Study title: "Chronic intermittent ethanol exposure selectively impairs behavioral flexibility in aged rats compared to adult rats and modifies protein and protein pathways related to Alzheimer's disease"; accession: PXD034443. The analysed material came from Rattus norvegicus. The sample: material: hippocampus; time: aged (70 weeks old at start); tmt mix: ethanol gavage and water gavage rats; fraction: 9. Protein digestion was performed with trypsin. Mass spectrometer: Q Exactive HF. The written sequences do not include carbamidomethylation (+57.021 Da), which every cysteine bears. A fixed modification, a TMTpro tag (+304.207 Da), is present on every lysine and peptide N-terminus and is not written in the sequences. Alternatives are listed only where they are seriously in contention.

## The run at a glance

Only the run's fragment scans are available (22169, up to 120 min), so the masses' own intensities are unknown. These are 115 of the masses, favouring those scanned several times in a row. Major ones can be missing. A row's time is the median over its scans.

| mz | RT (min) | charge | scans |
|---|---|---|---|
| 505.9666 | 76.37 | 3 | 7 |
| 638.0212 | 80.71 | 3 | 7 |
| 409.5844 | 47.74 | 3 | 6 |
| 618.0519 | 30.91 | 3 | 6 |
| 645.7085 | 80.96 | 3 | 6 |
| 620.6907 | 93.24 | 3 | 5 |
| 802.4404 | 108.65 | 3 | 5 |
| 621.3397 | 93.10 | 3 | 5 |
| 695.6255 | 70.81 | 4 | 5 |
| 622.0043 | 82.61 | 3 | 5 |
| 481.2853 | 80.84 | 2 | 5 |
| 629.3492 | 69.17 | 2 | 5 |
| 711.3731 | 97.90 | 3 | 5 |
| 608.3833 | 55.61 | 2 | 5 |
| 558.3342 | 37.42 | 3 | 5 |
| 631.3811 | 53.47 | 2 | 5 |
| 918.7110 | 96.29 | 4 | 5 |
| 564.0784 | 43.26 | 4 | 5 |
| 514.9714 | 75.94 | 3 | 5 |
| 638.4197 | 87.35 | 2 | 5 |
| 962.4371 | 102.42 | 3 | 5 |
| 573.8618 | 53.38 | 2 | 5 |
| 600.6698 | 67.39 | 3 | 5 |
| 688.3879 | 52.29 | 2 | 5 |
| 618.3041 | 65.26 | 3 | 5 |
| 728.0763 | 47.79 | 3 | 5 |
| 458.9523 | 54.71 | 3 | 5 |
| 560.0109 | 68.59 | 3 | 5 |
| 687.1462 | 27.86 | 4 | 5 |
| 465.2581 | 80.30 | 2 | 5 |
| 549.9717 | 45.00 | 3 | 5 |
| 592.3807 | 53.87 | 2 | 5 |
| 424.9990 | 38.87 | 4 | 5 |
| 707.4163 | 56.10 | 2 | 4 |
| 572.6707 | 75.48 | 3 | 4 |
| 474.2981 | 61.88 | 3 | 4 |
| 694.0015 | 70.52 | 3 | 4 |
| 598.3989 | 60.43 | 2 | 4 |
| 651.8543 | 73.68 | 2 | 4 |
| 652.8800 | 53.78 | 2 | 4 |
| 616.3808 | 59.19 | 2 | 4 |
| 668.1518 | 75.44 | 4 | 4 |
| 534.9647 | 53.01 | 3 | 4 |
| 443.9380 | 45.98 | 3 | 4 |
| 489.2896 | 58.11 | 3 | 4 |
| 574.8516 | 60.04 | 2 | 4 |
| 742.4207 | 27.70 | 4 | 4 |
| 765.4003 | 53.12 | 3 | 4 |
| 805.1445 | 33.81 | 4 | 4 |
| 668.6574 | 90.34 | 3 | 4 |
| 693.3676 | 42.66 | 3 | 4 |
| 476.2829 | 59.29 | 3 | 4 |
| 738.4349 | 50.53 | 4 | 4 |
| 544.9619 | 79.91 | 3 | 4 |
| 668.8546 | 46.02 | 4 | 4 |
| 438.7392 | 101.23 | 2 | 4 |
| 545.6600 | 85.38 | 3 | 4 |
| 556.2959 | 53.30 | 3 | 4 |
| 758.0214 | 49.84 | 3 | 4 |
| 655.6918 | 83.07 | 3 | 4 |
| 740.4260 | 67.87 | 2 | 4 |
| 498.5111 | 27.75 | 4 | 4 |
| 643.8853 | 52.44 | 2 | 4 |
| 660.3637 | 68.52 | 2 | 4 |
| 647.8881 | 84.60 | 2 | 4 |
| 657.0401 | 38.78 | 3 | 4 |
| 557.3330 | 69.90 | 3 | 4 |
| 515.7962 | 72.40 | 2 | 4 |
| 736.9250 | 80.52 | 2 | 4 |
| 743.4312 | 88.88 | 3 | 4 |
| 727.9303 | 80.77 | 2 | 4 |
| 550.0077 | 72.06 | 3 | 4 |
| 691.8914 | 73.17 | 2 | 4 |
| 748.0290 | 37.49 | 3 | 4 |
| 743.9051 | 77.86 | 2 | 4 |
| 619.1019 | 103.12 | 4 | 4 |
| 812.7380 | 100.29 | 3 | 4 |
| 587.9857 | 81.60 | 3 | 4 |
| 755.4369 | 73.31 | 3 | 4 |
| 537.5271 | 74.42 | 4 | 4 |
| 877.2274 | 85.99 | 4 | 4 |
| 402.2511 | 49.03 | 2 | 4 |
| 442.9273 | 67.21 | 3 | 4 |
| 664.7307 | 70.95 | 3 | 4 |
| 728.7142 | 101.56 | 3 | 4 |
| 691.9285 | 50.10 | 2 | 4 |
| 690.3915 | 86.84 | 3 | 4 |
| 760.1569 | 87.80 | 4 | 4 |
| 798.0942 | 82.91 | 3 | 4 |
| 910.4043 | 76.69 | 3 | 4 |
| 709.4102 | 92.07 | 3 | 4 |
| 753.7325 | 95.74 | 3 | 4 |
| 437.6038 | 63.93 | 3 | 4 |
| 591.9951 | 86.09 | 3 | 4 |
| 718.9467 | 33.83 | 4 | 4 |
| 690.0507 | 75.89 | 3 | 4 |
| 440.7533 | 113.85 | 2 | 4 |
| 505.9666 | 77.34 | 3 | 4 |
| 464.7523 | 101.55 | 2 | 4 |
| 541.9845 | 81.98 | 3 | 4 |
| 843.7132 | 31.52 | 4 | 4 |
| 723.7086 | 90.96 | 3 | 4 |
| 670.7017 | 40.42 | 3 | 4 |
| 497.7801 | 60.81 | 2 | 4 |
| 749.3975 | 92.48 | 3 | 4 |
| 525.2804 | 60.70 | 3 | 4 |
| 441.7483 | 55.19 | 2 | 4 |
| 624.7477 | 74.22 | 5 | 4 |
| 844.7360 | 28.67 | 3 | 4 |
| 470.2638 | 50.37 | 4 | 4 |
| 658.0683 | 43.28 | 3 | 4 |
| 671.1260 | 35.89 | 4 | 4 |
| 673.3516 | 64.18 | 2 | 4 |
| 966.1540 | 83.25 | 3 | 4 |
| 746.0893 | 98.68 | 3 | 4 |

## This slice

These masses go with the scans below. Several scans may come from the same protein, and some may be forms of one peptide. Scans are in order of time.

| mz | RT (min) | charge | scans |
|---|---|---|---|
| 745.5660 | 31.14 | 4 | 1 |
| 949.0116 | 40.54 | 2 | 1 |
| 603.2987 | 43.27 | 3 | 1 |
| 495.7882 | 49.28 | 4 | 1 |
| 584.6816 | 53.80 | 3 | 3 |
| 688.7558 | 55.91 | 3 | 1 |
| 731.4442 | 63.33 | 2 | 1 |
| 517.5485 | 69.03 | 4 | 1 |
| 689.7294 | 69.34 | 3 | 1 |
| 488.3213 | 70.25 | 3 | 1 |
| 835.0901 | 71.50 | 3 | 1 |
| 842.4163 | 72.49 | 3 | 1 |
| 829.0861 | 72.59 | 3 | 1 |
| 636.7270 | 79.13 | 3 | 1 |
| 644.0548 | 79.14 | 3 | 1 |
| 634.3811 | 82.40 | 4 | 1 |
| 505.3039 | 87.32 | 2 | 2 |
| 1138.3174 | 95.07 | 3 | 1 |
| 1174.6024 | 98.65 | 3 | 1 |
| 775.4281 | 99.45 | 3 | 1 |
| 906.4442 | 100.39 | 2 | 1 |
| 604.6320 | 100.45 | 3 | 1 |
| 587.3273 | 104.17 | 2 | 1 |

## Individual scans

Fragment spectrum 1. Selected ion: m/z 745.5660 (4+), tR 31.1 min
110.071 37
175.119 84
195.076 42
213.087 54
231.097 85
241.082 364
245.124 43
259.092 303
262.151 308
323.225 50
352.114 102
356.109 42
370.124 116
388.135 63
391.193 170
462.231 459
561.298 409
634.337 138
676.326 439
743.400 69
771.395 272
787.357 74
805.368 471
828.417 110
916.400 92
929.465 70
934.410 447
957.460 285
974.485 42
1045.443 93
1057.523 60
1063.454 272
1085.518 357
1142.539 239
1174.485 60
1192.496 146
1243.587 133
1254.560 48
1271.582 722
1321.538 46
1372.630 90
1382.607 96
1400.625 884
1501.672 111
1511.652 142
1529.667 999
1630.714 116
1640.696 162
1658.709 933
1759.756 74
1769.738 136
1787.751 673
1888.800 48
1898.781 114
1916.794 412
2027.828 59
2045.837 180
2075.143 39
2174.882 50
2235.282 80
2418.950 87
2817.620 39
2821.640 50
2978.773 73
Suggested sequence: EEAHGEQGEEEEEEEEEDVAESR
Confidence: 0.99
Peak assignments: imm(H) 110.071; y1 175.119; internal EE-CO 231.097; internal EE-H2O 241.082; y2-NH3 245.124; internal EE 259.092; y2 262.151; internal EEE-H2O 370.124; internal EEE 388.135; y3 391.193; y4 462.231; y5 561.298; b3 634.337; y6 676.326; a4 743.400; b4 771.395; y7-H2O 787.357; y7 805.368; b5 828.417; y8-H2O 916.400; a6 929.465; y8 934.410; b6 957.460; y9-H2O 1045.443; a7 1057.523; y9 1063.454; b7 1085.518; b8 1142.539; y10-H2O 1174.485; y10 1192.496; a9 1243.587; b9-NH3 1254.560; b9 1271.582; y11 1321.538; a10 1372.630; b10-H2O 1382.607; b10 1400.625; a11 1501.672; b11-H2O 1511.652; b11 1529.667; a12 1630.714; b12-H2O 1640.696; b12 1658.709; a13 1759.756; b13-H2O 1769.738; b13 1787.751; a14 1888.800; b14-H2O 1898.781; b14 1916.794; b15-H2O 2027.828; b15 2045.837; b16 2174.882; b18 2418.950

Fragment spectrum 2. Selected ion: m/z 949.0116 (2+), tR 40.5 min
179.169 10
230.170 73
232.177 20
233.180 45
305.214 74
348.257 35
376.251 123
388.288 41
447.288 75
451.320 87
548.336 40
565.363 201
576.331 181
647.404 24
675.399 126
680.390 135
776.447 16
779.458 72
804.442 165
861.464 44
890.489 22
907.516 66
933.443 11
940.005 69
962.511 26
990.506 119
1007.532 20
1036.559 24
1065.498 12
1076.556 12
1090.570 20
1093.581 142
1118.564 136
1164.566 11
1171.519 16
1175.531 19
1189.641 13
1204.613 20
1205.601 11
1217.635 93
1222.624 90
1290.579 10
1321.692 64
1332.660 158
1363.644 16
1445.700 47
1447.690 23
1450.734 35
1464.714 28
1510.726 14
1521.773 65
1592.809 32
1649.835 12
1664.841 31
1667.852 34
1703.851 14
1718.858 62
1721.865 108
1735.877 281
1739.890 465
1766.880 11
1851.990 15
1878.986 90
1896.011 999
Suggested sequence: AAEVEGEQVDNK
Confidence: 0.99
Peak assignments: intact tag 305.214; a1 348.257; b1 376.251; b2 447.288; y1 451.320; a3 548.336; y2 565.363; b3 576.331; a4 647.404; b4 675.399; y3 680.390; a5 776.447; y4 779.458; b5 804.442; b6 861.464; y5-NH3 890.489; y5 907.516; parent-H2O^2 940.005; a7 962.511; b7 990.506; y6 1036.559; y7-NH3 1076.556; a8 1090.570; y7 1093.581; b8 1118.564; a9 1189.641; y8-H2O 1204.613; y8-NH3 1205.601; b9 1217.635; y8 1222.624; y9 1321.692; b10 1332.660; y10 1450.734; y11 1521.773

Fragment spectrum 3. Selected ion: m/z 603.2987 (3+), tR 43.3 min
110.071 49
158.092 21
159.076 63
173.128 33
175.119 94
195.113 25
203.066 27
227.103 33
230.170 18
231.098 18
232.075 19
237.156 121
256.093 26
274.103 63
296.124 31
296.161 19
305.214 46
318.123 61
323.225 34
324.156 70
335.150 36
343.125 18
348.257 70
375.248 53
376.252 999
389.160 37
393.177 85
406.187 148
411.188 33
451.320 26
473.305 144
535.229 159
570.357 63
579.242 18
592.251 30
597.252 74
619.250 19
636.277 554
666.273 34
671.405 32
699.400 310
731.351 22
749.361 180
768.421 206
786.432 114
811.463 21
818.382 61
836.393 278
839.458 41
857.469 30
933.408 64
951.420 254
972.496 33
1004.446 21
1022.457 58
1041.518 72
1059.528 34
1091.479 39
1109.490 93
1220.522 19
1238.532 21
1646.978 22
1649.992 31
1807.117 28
Suggested sequence: APPESADSLTEACR
Confidence: 0.99
Peak assignments: y1-NH3 158.092; internal SA 159.076; y1 175.119; internal PP 195.113; internal DS 203.066; internal PE 227.103; internal TE 231.098; internal AC 232.075; internal SAD-H2O 256.093; internal SAD 274.103; intact tag 305.214; y2-NH3 318.123; internal PPE 324.156; y2 335.150; a1 348.257; b1 376.252; y3-NH3 389.160; y3 406.187; internal PPES 411.188; b2 473.305; y4 535.229; b3 570.357; internal PPESAD 597.252; y5-NH3 619.250; y5 636.277; a4 671.405; b4 699.400; y6-H2O 731.351; y6 749.361; b5-H2O 768.421; b5 786.432; y7-H2O 818.382; y7 836.393; b6-H2O 839.458; b6 857.469; y8-H2O 933.408; y8 951.420; b7 972.496; y9-H2O 1004.446; y9 1022.457; b8-H2O 1041.518; b8 1059.528; y10-H2O 1091.479; y10 1109.490; y11-H2O 1220.522; y11 1238.532

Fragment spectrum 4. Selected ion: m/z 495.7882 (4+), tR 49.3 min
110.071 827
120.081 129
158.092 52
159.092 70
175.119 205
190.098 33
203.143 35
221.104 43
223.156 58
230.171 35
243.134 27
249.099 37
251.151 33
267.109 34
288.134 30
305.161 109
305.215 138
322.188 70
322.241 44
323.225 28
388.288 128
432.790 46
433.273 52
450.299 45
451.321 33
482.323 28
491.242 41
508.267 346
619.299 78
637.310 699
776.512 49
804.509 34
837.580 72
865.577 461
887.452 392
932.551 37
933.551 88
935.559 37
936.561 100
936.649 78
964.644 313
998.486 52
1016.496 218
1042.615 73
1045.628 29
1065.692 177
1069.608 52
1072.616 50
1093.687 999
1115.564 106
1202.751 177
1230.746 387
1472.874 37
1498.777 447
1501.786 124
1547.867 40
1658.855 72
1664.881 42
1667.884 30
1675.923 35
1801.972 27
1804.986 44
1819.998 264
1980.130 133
Suggested sequence: QKVEHIEWFR
Confidence: 0.99
Peak assignments: imm(H) 110.071; imm(F) 120.081; y1-NH3 158.092; imm(W) 159.092; y1 175.119; internal HI-CO 223.156; internal IE 243.134; internal EH-H2O 249.099; internal HI 251.151; internal EH 267.109; y2-NH3 305.161; intact tag 305.215; y2 322.188; b1 433.273; y3-NH3 491.242; y3 508.267; y4-H2O 619.299; y4 637.310; a2 837.580; b2 865.577; y6 887.452; a3 936.649; b3 964.644; y7-H2O 998.486; y7 1016.496; a4 1065.692; b4 1093.687; y8 1115.564; a5 1202.751; b5 1230.746; b7 1472.874; y9 1547.867; parent 1980.130

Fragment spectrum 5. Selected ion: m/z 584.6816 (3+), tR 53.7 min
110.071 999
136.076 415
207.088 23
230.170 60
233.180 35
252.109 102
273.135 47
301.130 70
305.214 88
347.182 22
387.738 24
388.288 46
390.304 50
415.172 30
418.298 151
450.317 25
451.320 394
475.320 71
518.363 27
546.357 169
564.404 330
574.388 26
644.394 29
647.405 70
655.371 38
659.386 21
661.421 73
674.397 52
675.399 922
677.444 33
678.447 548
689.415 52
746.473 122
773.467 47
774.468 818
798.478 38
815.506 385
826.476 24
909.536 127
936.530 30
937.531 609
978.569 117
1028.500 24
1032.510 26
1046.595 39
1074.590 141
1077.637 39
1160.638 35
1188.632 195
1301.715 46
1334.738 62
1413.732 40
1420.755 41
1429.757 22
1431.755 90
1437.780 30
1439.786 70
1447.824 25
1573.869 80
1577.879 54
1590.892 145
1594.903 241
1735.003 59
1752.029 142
Suggested sequence: IGAEVYHNLK
Confidence: 0.99
Peak assignments: imm(H) 110.071; imm(Y) 136.076; internal HN 252.109; internal YH-CO 273.135; internal YH 301.130; intact tag 305.214; a1 390.304; internal YHN 415.172; b1 418.298; y1 451.320; b2 475.320; a3 518.363; b3 546.357; y2 564.404; a4 647.405; y3-NH3 661.421; b4 675.399; y3 678.447; a5 746.473; b5 774.468; y4-NH3 798.478; y4 815.506; a6 909.536; b6 937.531; y5 978.569; a7 1046.595; b7 1074.590; y6 1077.637; a8 1160.638; b8 1188.632; b9 1301.715; y9 1334.738; parent 1752.029

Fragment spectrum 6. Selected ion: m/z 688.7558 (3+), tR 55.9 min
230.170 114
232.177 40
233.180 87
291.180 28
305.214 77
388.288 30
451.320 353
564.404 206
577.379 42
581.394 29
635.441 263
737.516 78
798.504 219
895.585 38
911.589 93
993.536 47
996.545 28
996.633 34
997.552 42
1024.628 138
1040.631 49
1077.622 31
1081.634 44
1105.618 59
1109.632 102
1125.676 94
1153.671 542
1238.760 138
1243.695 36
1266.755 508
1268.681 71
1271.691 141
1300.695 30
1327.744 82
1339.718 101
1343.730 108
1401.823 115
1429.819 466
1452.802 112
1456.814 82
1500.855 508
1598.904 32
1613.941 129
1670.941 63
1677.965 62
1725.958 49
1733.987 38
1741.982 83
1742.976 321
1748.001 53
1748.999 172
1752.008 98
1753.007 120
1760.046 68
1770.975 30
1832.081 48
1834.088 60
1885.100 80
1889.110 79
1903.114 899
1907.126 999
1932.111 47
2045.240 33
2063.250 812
Suggested sequence: KGTEELYAIK
Confidence: 0.99
Peak assignments: intact tag 305.214; y1 451.320; y2 564.404; y3 635.441; b1 737.516; y4 798.504; b3 895.585; y5 911.589; a4 996.633; b4 1024.628; y6 1040.631; a5 1125.676; b5 1153.671; a6 1238.760; b6 1266.755; y9 1327.744; a7 1401.823; b7 1429.819; b8 1500.855; b9 1613.941

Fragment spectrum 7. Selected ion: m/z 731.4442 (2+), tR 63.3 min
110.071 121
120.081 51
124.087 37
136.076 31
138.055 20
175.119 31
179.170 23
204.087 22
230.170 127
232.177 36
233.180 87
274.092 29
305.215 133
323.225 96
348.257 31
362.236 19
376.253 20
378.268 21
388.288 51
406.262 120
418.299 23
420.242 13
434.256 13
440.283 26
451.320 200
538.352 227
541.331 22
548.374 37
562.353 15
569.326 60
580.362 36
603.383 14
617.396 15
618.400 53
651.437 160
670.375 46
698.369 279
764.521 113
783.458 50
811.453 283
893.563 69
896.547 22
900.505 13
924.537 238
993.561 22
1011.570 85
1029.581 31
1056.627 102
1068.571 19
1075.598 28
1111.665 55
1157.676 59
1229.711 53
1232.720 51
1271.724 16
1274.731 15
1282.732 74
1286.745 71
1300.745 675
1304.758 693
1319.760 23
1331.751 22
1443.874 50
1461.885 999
Suggested sequence: IEEILSK with a sodium ion in place of a proton (+21.982 Da); the site is not settled
Confidence: 0.90
Peak assignments: intact tag 305.215; b1 418.299; y1 451.320; y2 538.352; a2 541.331; b2 569.326; y3 651.437; a3 670.375; b3 698.369; y4 764.521; a4 783.458; b4 811.453; y5 893.563; b5 924.537; b6-H2O 993.561; b6 1011.570; parent 1461.885

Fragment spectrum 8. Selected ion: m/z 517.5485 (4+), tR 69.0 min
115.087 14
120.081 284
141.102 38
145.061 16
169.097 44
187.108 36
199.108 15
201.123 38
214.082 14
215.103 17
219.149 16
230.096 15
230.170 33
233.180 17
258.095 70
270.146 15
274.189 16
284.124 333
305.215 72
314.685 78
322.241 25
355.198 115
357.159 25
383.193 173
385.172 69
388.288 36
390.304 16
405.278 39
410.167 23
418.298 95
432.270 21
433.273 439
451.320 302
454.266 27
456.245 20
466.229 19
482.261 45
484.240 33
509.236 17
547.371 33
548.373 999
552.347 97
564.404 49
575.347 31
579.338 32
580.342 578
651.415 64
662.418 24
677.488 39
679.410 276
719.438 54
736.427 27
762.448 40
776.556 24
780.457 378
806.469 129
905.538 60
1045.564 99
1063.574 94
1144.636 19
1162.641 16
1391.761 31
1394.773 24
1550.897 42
Suggested sequence: QFVTPADVVSGNPK
Confidence: 0.99
Peak assignments: imm(F) 120.081; internal PA-CO 141.102; internal SG 145.061; internal PA 169.097; internal VS 187.108; internal TP 199.108; internal VT 201.123; internal DV 215.103; internal TPA 270.146; internal PAD 284.124; intact tag 305.215; internal PADV 383.193; internal TPAD 385.172; a1 405.278; b1 433.273; y1 451.320; internal PADVV 482.261; y2 548.373; a2 552.347; b2 580.342; a3 651.415; y3 662.418; b3 679.410; y4 719.438; b4-H2O 762.448; b4 780.457; y5 806.469; y6 905.538; b7-H2O 1045.564; b7 1063.574; b8-H2O 1144.636; b8 1162.641

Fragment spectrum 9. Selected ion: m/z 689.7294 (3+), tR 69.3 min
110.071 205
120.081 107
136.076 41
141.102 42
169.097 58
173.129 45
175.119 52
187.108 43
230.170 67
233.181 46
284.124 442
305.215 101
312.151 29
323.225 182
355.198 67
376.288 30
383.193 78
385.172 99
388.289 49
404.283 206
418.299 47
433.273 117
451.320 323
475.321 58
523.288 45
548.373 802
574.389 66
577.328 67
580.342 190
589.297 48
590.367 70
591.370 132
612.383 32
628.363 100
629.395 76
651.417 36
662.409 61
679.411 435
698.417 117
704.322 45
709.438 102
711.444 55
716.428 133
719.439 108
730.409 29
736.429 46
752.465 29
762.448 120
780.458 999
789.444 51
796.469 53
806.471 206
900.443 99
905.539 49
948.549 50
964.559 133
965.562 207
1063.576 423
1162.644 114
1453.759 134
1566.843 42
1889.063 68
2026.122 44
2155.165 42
The same neutral mass as scan 8, at another charge and at about the same time. Shared peaks include that scan's b4, b7, b8, y1, y2, y4, y5 and y6.
Suggested sequence: QFVTPADVVSGNPK
Confidence: 0.99
Peak assignments: imm(F) 120.081; internal PA-CO 141.102; internal PA 169.097; internal VS 187.108; internal PAD 284.124; intact tag 305.215; internal PADV 383.193; internal TPAD 385.172; b1 433.273; y1 451.320; y2 548.373; b2 580.342; a3 651.417; b3 679.411; y4 719.439; a4 752.465; b4-H2O 762.448; b4 780.458; y5-NH3 789.444; y5 806.471; y6 905.539; b6 948.549; b7 1063.576; b8 1162.644

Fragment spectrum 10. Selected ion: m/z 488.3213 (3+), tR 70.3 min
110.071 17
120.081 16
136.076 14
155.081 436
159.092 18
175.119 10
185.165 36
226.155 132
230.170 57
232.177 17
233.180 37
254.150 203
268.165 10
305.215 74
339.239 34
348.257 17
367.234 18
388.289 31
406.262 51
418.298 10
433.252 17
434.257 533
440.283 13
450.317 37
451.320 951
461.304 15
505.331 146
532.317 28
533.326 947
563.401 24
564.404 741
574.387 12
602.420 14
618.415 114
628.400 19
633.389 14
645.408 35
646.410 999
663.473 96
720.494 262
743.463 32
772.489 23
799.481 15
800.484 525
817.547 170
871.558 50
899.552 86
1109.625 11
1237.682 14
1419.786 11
Suggested sequence: EVLPGVIK
Confidence: 0.99
Peak assignments: internal PG 155.081; internal PGV 254.150; internal LPG 268.165; intact tag 305.215; internal VLPG 367.234; a1 406.262; b1 434.257; y1 451.320; a2 505.331; b2 533.326; y2 564.404; a3 618.415; b3-H2O 628.400; b3 646.410; y3 663.473; y4 720.494; b4 743.463; a5 772.489; b5 800.484; y5 817.547; a6 871.558; b6 899.552

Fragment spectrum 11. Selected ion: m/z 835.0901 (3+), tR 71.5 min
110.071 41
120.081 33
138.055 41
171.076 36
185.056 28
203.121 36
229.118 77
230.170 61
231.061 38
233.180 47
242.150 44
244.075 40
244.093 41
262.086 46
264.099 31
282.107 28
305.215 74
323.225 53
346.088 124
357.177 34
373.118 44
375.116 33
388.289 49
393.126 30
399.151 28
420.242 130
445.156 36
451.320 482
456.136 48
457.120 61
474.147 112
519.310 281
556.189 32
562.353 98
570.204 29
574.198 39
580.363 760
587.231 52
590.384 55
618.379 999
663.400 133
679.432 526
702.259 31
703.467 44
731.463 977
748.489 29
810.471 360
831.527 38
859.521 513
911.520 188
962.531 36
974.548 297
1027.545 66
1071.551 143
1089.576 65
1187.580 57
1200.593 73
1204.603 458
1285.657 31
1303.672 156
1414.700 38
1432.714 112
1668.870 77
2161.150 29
Suggested sequence: DVVIQDDDVECTMVEK
Confidence: 0.99
Peak assignments: internal VE 229.118; internal DD 231.061; internal IQ 242.150; internal CT-H2O 244.075; internal QD 244.093; internal CT 262.086; intact tag 305.215; internal DDD 346.088; internal IQD 357.177; internal CTM-H2O 375.116; internal CTM 393.126; b1 420.242; internal DDDV 445.156; y1 451.320; internal QDDD 474.147; b2 519.310; y2-H2O 562.353; y2 580.363; a3 590.384; b3 618.379; y3 679.432; a4 703.467; b4 731.463; y4 810.471; a5 831.527; b5 859.521; y5 911.520; b6 974.548; y6 1071.551; b7 1089.576; b8-NH3 1187.580; y7 1200.593; b8 1204.603; b9-H2O 1285.657; b9 1303.672; y9 1414.700; b10 1432.714

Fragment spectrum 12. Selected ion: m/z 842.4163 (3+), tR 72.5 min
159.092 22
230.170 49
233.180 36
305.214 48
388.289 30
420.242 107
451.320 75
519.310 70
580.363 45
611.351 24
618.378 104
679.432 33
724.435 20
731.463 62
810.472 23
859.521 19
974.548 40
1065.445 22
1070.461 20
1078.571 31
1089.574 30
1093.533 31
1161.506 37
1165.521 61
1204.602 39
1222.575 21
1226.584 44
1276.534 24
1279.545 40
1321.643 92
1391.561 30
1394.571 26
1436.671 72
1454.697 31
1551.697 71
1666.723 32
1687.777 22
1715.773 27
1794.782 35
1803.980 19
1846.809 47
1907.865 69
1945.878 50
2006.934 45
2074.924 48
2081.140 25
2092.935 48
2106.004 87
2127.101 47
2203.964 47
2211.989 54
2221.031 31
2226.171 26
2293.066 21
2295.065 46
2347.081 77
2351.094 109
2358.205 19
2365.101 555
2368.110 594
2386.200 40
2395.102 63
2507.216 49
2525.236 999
Relative to scan 11, this peptide measures about 21.98 Da heavier. Recurring here: that scan's b5, b6, b7, b8, y1, y2, y3 and y4. Moved by the same mass: scan 11's b10 to 1454.697, y7 to 1222.575, y9 to 1436.671.
Suggested sequence: DVVIQDDDVECTMVEK and a sodium ion in place of a proton (+21.982 Da), position not fixed by the fragments
Confidence: 0.90
Peak assignments: intact tag 305.214; b1 420.242; y1 451.320; b2 519.310; y2 580.363; b3 618.378; y3 679.432; b4 731.463; y4 810.472; b5 859.521; b6 974.548; b7 1089.574; b8 1204.602; y7 1222.575; y8 1321.643; y9 1436.671; b10 1454.697; y10 1551.697; y11 1666.723; a12 1687.777; b12 1715.773; y12 1794.782; b13 1846.809; y13 1907.865; b14 1945.878; y14 2006.934; b15 2074.924; y15 2106.004; parent 2525.236

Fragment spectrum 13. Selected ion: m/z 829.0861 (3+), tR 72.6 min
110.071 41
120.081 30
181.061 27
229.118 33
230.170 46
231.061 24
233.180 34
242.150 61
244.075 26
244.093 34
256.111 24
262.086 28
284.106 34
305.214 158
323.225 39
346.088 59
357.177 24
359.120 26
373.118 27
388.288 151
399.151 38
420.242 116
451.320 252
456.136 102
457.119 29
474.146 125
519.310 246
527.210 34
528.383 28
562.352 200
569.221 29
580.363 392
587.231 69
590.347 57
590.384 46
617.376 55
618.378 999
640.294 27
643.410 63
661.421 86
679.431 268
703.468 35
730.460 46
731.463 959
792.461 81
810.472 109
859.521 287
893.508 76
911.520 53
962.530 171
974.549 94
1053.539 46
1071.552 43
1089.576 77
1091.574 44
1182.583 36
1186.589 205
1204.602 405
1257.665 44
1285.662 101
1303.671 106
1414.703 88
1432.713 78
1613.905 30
Against scan 11, the neutral mass is about 18.01 Da lighter. The peaks in common include that scan's b8, b9, y1, y2, y3, y4, y5 and y6. Shifted by that mass: that scan's b10 to 1414.703, y7 to 1182.583.
Suggested sequence: DVVIQDDDVE(-18.01)CTMVEK
Confidence: 0.60
Also possible: DVVIQDDDVECT(-18.01)MVEK 0.20; DVVIQDDD(-18.01)VECTMVEK 0.10
The peaks do not settle the modification site.
Peak assignments (best match): internal VE 229.118; internal DD 231.061; internal IQ 242.150; internal CT-H2O 244.075; internal QD 244.093; internal CT 262.086; intact tag 305.214; internal DDD 346.088; internal IQD 357.177; internal QDD 359.120; internal E(-18.01)CT 373.118; b1 420.242; y1 451.320; internal QDDD 474.146; b2 519.310; y2-H2O 562.352; y2 580.363; a3 590.384; b3 618.378; y3-H2O 661.421; y3 679.431; a4 703.468; b4 731.463; y4-H2O 792.461; y4 810.472; b5 859.521; y5-H2O 893.508; y5 911.520; b6 974.549; y6-H2O 1053.539; y6 1071.552; b7 1089.576; y7 1182.583; b8-H2O 1186.589; b8 1204.602; b9-H2O 1285.662; b9 1303.671; b10 1414.703

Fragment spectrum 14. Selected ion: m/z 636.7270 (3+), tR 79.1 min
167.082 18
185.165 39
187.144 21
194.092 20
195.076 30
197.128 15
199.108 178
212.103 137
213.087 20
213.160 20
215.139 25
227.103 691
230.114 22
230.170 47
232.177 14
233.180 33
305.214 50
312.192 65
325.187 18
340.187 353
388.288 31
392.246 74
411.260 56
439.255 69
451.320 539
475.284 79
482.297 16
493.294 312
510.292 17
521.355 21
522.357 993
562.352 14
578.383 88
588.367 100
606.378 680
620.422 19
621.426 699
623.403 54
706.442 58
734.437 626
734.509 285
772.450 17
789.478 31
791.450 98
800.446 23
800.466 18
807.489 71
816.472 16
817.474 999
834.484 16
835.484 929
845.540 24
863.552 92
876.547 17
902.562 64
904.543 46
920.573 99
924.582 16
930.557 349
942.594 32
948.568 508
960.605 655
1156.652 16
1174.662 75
Suggested sequence: STLQTLPEIVAK
Confidence: 0.99
Peak assignments: internal IV-CO 185.165; internal TL-CO 187.144; internal TL-H2O 197.128; internal PE-CO 199.108; internal QT-H2O 212.103; internal IV 213.160; internal TL 215.139; internal PE 227.103; internal QT 230.114; intact tag 305.214; internal TLP 312.192; internal LPE 340.187; b1 392.246; internal PEIV 439.255; y1 451.320; b2-H2O 475.284; b2 493.294; internal PEIVA 510.292; y2 522.357; a3 578.383; b3-H2O 588.367; b3 606.378; y3 621.426; a4 706.442; b4 734.437; y4 734.509; a5 807.489; b5-H2O 817.474; b5 835.484; y5-H2O 845.540; y5 863.552; a6 920.573; b6-H2O 930.557; y6-H2O 942.594; b6 948.568; y6 960.605; b8-H2O 1156.652; b8 1174.662

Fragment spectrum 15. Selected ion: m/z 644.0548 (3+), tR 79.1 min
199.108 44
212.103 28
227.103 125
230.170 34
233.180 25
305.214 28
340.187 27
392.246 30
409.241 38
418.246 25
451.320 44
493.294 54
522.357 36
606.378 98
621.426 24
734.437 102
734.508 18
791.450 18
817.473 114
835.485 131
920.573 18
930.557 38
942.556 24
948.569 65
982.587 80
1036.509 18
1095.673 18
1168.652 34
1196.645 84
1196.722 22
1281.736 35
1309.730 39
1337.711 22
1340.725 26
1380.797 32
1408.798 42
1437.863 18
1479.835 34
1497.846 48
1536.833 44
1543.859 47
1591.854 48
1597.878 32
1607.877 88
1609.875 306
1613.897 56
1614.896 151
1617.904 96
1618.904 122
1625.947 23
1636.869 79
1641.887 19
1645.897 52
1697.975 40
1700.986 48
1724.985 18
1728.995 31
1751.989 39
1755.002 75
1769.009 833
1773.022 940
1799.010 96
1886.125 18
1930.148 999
Relative to scan 14, the neutral mass is about 21.98 Da heavier. Recurring here: that scan's b3, b4, b5, b6, y1, y2, y3 and y4. Moved by the same mass: that scan's b8 to 1196.645, y6 to 982.587.
Suggested sequence: STLQTLPEIVAK with a sodium ion in place of a proton (+21.982 Da); the site is not settled
Confidence: 0.90
Peak assignments: intact tag 305.214; b1 392.246; y1 451.320; b2 493.294; y2 522.357; b3 606.378; y3 621.426; b4 734.437; y4 734.508; b5-H2O 817.473; b5 835.485; a6 920.573; b6-H2O 930.557; b6 948.569; y6 982.587; y7 1095.673; a8 1168.652; b8 1196.645; y8 1196.722; a9 1281.736; b9 1309.730; a10 1380.797; b10 1408.798; y10 1437.863; b11 1479.835; parent 1930.148

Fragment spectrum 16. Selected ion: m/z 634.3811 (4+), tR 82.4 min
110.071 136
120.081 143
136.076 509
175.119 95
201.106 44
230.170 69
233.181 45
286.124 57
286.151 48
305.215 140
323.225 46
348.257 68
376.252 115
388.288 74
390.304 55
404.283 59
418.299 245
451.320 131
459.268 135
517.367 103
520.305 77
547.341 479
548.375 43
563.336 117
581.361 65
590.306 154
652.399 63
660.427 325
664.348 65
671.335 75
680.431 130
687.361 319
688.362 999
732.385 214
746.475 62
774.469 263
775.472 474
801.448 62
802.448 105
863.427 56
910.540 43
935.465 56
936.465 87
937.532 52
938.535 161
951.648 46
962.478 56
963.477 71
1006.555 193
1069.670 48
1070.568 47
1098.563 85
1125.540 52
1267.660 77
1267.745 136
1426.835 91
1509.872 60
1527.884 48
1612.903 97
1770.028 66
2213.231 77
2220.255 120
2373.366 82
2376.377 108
Suggested sequence: IYALPDDLVEVKPK plus a sodium ion in place of a proton (+21.982 Da), site not determined
Confidence: 0.40
Peak assignments: imm(Y) 136.076; intact tag 305.215; a1 390.304; b1 418.299; y1 451.320; y2 548.375; b2 581.361; b3 652.399; y10 1770.028

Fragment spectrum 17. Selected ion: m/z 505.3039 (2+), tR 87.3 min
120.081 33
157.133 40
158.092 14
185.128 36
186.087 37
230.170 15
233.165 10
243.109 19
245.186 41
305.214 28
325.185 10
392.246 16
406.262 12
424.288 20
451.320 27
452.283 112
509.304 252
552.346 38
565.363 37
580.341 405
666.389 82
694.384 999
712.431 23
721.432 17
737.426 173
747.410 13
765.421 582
Suggested sequence: FGANAIL
Confidence: 0.95
Peak assignments: imm(F) 120.081; internal AI-CO 157.133; internal AN-CO 158.092; internal AI 185.128; internal AN 186.087; internal GAN 243.109; y2 245.186; intact tag 305.214; a1 424.288; b1 452.283; b2 509.304; a3 552.346; b3 580.341; a4 666.389; b4 694.384; a5 737.426; b5-H2O 747.410; b5 765.421

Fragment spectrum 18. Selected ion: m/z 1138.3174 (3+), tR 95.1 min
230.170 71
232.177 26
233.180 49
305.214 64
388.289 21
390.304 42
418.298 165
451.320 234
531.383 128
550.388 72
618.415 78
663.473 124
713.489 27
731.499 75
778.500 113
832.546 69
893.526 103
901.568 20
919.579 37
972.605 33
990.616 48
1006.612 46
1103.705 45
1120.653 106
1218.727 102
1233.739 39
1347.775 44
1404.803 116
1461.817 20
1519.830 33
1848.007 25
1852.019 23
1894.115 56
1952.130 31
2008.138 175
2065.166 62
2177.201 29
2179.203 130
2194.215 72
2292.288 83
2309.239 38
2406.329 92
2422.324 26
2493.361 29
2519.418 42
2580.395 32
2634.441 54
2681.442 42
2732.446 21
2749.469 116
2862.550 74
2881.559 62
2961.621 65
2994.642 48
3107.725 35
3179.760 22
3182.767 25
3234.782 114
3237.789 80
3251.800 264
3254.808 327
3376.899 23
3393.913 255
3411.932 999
Suggested sequence: LISLTSALDENKDGNINIDDLVK
Confidence: 0.99
Peak assignments: intact tag 305.214; a1 390.304; b1 418.298; y1 451.320; b2 531.383; y2 550.388; b3 618.415; y3 663.473; b4-H2O 713.489; b4 731.499; y4 778.500; b5 832.546; y5 893.526; b6-H2O 901.568; b6 919.579; b7-H2O 972.605; b7 990.616; y6 1006.612; b8 1103.705; y7 1120.653; b9 1218.727; y8 1233.739; b10 1347.775; y10 1404.803; b11 1461.817; y11 1519.830; b12 1894.115; y12 1952.130; y14-H2O 2177.201; b20-H2O 2732.446

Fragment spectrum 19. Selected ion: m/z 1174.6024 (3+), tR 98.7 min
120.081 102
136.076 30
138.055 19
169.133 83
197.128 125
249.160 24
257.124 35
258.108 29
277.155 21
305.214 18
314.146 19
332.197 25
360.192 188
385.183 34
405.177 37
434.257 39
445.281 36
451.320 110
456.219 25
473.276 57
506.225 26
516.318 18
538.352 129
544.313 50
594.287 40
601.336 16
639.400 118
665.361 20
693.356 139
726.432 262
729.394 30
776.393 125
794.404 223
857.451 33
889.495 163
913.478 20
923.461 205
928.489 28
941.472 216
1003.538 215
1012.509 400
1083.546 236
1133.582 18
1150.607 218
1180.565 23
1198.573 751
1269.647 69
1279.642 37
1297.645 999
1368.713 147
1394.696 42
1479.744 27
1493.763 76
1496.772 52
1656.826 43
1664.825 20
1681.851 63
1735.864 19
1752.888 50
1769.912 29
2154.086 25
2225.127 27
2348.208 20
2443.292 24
Suggested sequence: ECVTFAADVPVYIAGQQAFFNYSTSK
Confidence: 0.99
Peak assignments: imm(F) 120.081; imm(Y) 136.076; internal VP-CO 169.133; internal VP 197.128; internal YI-CO 249.160; internal QQ 257.124; internal AAD 258.108; internal YI 277.155; intact tag 305.214; internal GQQ 314.146; internal PVY 360.192; internal AGQQ 385.183; internal FAAD 405.177; b1 434.257; y1 451.320; internal PVYI 473.276; y2 538.352; internal PVYIA 544.313; b2 594.287; internal PVYIAG 601.336; y3 639.400; a3 665.361; b3 693.356; y4 726.432; b4-H2O 776.393; b4 794.404; y5 889.495; a5 913.478; b5-H2O 923.461; b5 941.472; y6 1003.538; b6 1012.509; b7 1083.546; y7-NH3 1133.582; y7 1150.607; b8-H2O 1180.565; b8 1198.573; a9 1269.647; b9-H2O 1279.642; b9 1297.645; y9 1368.713; b10 1394.696; y10-NH3 1479.744; b11 1493.763; y10 1496.772; b12 1656.826; y12-NH3 1664.825; y12 1681.851; y13-NH3 1735.864; y13 1752.888; b13 1769.912; b17 2154.086; b18 2225.127

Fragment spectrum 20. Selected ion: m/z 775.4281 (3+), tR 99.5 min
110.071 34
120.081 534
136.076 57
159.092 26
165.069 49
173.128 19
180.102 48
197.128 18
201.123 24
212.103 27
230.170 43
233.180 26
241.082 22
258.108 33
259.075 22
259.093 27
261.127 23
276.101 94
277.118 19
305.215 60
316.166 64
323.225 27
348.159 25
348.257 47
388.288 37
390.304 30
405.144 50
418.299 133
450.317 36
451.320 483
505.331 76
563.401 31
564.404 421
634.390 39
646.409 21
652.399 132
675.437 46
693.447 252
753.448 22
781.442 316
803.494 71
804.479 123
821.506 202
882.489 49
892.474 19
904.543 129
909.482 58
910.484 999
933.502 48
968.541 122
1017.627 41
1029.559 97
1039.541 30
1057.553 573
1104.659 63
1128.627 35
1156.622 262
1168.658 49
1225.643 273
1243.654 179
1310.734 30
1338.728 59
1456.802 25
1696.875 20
Suggested sequence: ISFEEFVSLM(+15.99)QELK
Confidence: 0.99
Peak assignments: imm(F) 120.081; internal SL-CO 173.128; internal SL 201.123; internal EE-H2O 241.082; internal QE 258.108; internal EE 259.093; internal LM(+15.99) 261.127; internal M(+15.99)Q 276.101; internal FE 277.118; intact tag 305.215; internal SLM(+15.99) 348.159; a1 390.304; internal M(+15.99)QE 405.144; b1 418.299; y1 451.320; b2 505.331; y2 564.404; b3-H2O 634.390; b3 652.399; y3-H2O 675.437; y3 693.447; a4 753.448; b4 781.442; y4-H2O 803.494; y4-NH3 804.479; y4 821.506; a5 882.489; b5-H2O 892.474; y5-CH4SO 904.543; b5 910.484; y5 968.541; y6-CH4SO 1017.627; a6 1029.559; b6-H2O 1039.541; b6 1057.553; y7-CH4SO 1104.659; a7 1128.627; b7 1156.622; y7 1168.658; b8-H2O 1225.643; b8 1243.654; b9-H2O 1338.728; b12-CH4SO 1696.875

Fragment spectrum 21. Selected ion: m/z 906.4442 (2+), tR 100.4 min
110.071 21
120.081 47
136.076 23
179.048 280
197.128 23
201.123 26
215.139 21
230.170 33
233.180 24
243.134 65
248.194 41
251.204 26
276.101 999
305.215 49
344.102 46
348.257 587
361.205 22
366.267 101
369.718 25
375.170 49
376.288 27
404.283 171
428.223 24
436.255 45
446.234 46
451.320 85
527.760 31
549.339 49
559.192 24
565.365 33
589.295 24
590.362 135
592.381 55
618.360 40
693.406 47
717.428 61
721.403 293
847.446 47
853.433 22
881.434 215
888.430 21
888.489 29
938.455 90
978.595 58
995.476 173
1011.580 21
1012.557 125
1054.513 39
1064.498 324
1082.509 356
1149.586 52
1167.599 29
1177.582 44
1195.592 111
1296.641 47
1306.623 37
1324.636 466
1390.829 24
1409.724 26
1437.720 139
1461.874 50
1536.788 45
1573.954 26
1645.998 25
Suggested sequence: VWMCGGSLEIVPC
Confidence: 0.99
Peak assignments: y1 179.048; internal VP 197.128; internal SL 201.123; internal LE-CO 215.139; internal LE 243.134; y2 276.101; intact tag 305.215; y3 375.170; a1 376.288; b1 404.283; b2 590.362; a3 693.406; b3 721.403; a4 853.433; b4 881.434; b5 938.455; b6 995.476; a7 1054.513; b7-H2O 1064.498; b7 1082.509; a8 1167.599; b8-H2O 1177.582; b8 1195.592; a9 1296.641; b9-H2O 1306.623; b9 1324.636; a10 1409.724; b10 1437.720; b11 1536.788

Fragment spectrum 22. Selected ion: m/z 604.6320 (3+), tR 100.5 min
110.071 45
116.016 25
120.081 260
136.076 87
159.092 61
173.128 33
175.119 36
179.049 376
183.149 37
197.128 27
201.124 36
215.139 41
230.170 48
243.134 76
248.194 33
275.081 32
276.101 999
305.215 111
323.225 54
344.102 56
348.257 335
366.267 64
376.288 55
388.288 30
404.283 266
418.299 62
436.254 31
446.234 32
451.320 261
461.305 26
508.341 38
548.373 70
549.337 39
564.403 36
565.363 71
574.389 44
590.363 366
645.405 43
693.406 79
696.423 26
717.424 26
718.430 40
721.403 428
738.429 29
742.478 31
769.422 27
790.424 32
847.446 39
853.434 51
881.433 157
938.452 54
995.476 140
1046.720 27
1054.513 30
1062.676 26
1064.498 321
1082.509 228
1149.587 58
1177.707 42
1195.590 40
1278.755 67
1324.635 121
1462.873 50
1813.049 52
Same neutral mass as scan 21, at another charge and at about the same time. Shared peaks include scan 21's b4, b5, b6, b7, b8, b9, y1 and y2.
Suggested sequence: VWMCGGSLEIVPC
Confidence: 0.99
Peak assignments: imm(W) 159.092; internal SL-CO 173.128; y1 179.049; internal VP 197.128; internal SL 201.124; internal LE-CO 215.139; internal LE 243.134; internal CGG 275.081; y2 276.101; intact tag 305.215; a1 376.288; b1 404.283; b2 590.363; a3 693.406; b3 721.403; a4 853.434; b4 881.433; b5 938.452; b6 995.476; a7 1054.513; b7-H2O 1064.498; b7 1082.509; b8 1195.590; b9 1324.635

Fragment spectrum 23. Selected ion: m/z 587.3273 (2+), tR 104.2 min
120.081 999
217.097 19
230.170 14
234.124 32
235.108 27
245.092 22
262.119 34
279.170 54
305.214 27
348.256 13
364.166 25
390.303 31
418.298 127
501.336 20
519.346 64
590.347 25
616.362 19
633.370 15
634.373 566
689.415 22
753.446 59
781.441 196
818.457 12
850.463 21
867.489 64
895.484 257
Suggested sequence: LTDFNFL
Confidence: 0.95
Peak assignments: imm(F) 120.081; internal FN-CO 234.124; internal FN 262.119; y2 279.170; intact tag 305.214; a1 390.303; b1 418.298; b2-H2O 501.336; b2 519.346; b3-H2O 616.362; b3 634.373; a4 753.446; b4 781.441; a5 867.489; b5 895.484

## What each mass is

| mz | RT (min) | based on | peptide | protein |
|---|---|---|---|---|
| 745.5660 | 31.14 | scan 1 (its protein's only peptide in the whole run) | EEAHGEQGEEEEEEEEEDVAESR | Nisch (rests on one peptide) |
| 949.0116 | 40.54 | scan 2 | AAEVEGEQVDNK | Letm1 |
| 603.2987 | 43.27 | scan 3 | APPESADSLTEACR | Hip1 |
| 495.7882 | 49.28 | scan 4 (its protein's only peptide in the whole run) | QKVEHIEWFR | Mrps31 (rests on one peptide) |
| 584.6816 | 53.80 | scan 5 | IGAEVYHNLK | Eno1 |
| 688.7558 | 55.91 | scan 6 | KGTEELYAIK | Prkca |
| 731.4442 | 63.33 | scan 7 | IEEILSK + a sodium ion in place of a proton (+21.982 Da) (site open) | Hip1 |
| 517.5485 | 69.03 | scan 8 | QFVTPADVVSGNPK | Pls1 |
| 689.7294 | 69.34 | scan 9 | QFVTPADVVSGNPK | Pls1 |
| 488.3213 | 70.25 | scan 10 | EVLPGVIK | Galnt16 |
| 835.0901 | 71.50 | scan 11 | DVVIQDDDVECTMVEK | Prkca (or a close relative) |
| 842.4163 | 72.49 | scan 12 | DVVIQDDDVECTMVEK and a sodium ion in place of a proton (+21.982 Da), position not fixed by the fragments | Prkca (or a close relative) |
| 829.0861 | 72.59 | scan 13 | DVVIQDDDVE(-18.01)CTMVEK (site uncertain) | Prkca (or a close relative) |
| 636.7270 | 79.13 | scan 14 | STLQTLPEIVAK | Letm1 |
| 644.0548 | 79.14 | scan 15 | STLQTLPEIVAK and a sodium ion in place of a proton (+21.982 Da), position not fixed by the fragments | Letm1 |
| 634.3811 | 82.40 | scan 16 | IYALPDDLVEVKPK with a sodium ion in place of a proton (+21.982 Da) (unlocalised) (only a guess) | Pls1, if the peptide is right |
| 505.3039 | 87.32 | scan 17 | FGANAIL | Eno1 (or a close relative) |
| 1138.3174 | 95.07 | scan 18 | LISLTSALDENKDGNINIDDLVK | Letm1 |
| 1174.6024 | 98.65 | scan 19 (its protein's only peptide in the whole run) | ECVTFAADVPVYIAGQQAFFNYSTSK | Hnrnpll (rests on one peptide) |
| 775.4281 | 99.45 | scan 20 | ISFEEFVSLM(+15.99)QELK | Pls1 |
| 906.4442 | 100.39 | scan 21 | VWMCGGSLEIVPC | Galnt16 |
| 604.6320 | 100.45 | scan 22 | VWMCGGSLEIVPC | Galnt16 |
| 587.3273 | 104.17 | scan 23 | LTDFNFL | Prkca (or a close relative) |

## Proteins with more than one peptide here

- Scans 2, 14, 15 and 18: 3 peptides of Mitochondrial proton/calcium exchanger protein (Letm1, Q5XIN6). These scans cover residues 434-445, 451-462 and 668-690 of its 739 residues.
- Scans 3 and 7: 2 peptides of Huntingtin interacting protein 1 (Hip1, A0ABK0LGQ7). These scans cover residues 725-738 and 813-819 of its 1049 residues.
- Scans 5 and 17: 2 peptides of Alpha-enolase (Eno1, P04764). These scans cover residues 106-112 and 184-193 of its 434 residues. 1 of the peptides could also come from a close relative.
- Scans 6, 11, 12, 13 and 23: 3 peptides of Protein kinase C alpha type (Prkca, P05696). These scans cover residues 336-342, 359-368 and 373-388 of its 672 residues. 2 of the peptides could also come from a close relative.
- Scans 8, 9 and 20: 2 peptides of Plastin 1 (Pls1, A0A0G2QC04). These scans cover residues 71-84 and 350-363 of its 637 residues. Scan 16 may belong here too.
- Scans 10, 21 and 22: 2 peptides of Polypeptide N-acetylgalactosaminyltransferase (Galnt16, F1LQN1). These scans cover residues 328-340 and 429-436 of its 558 residues.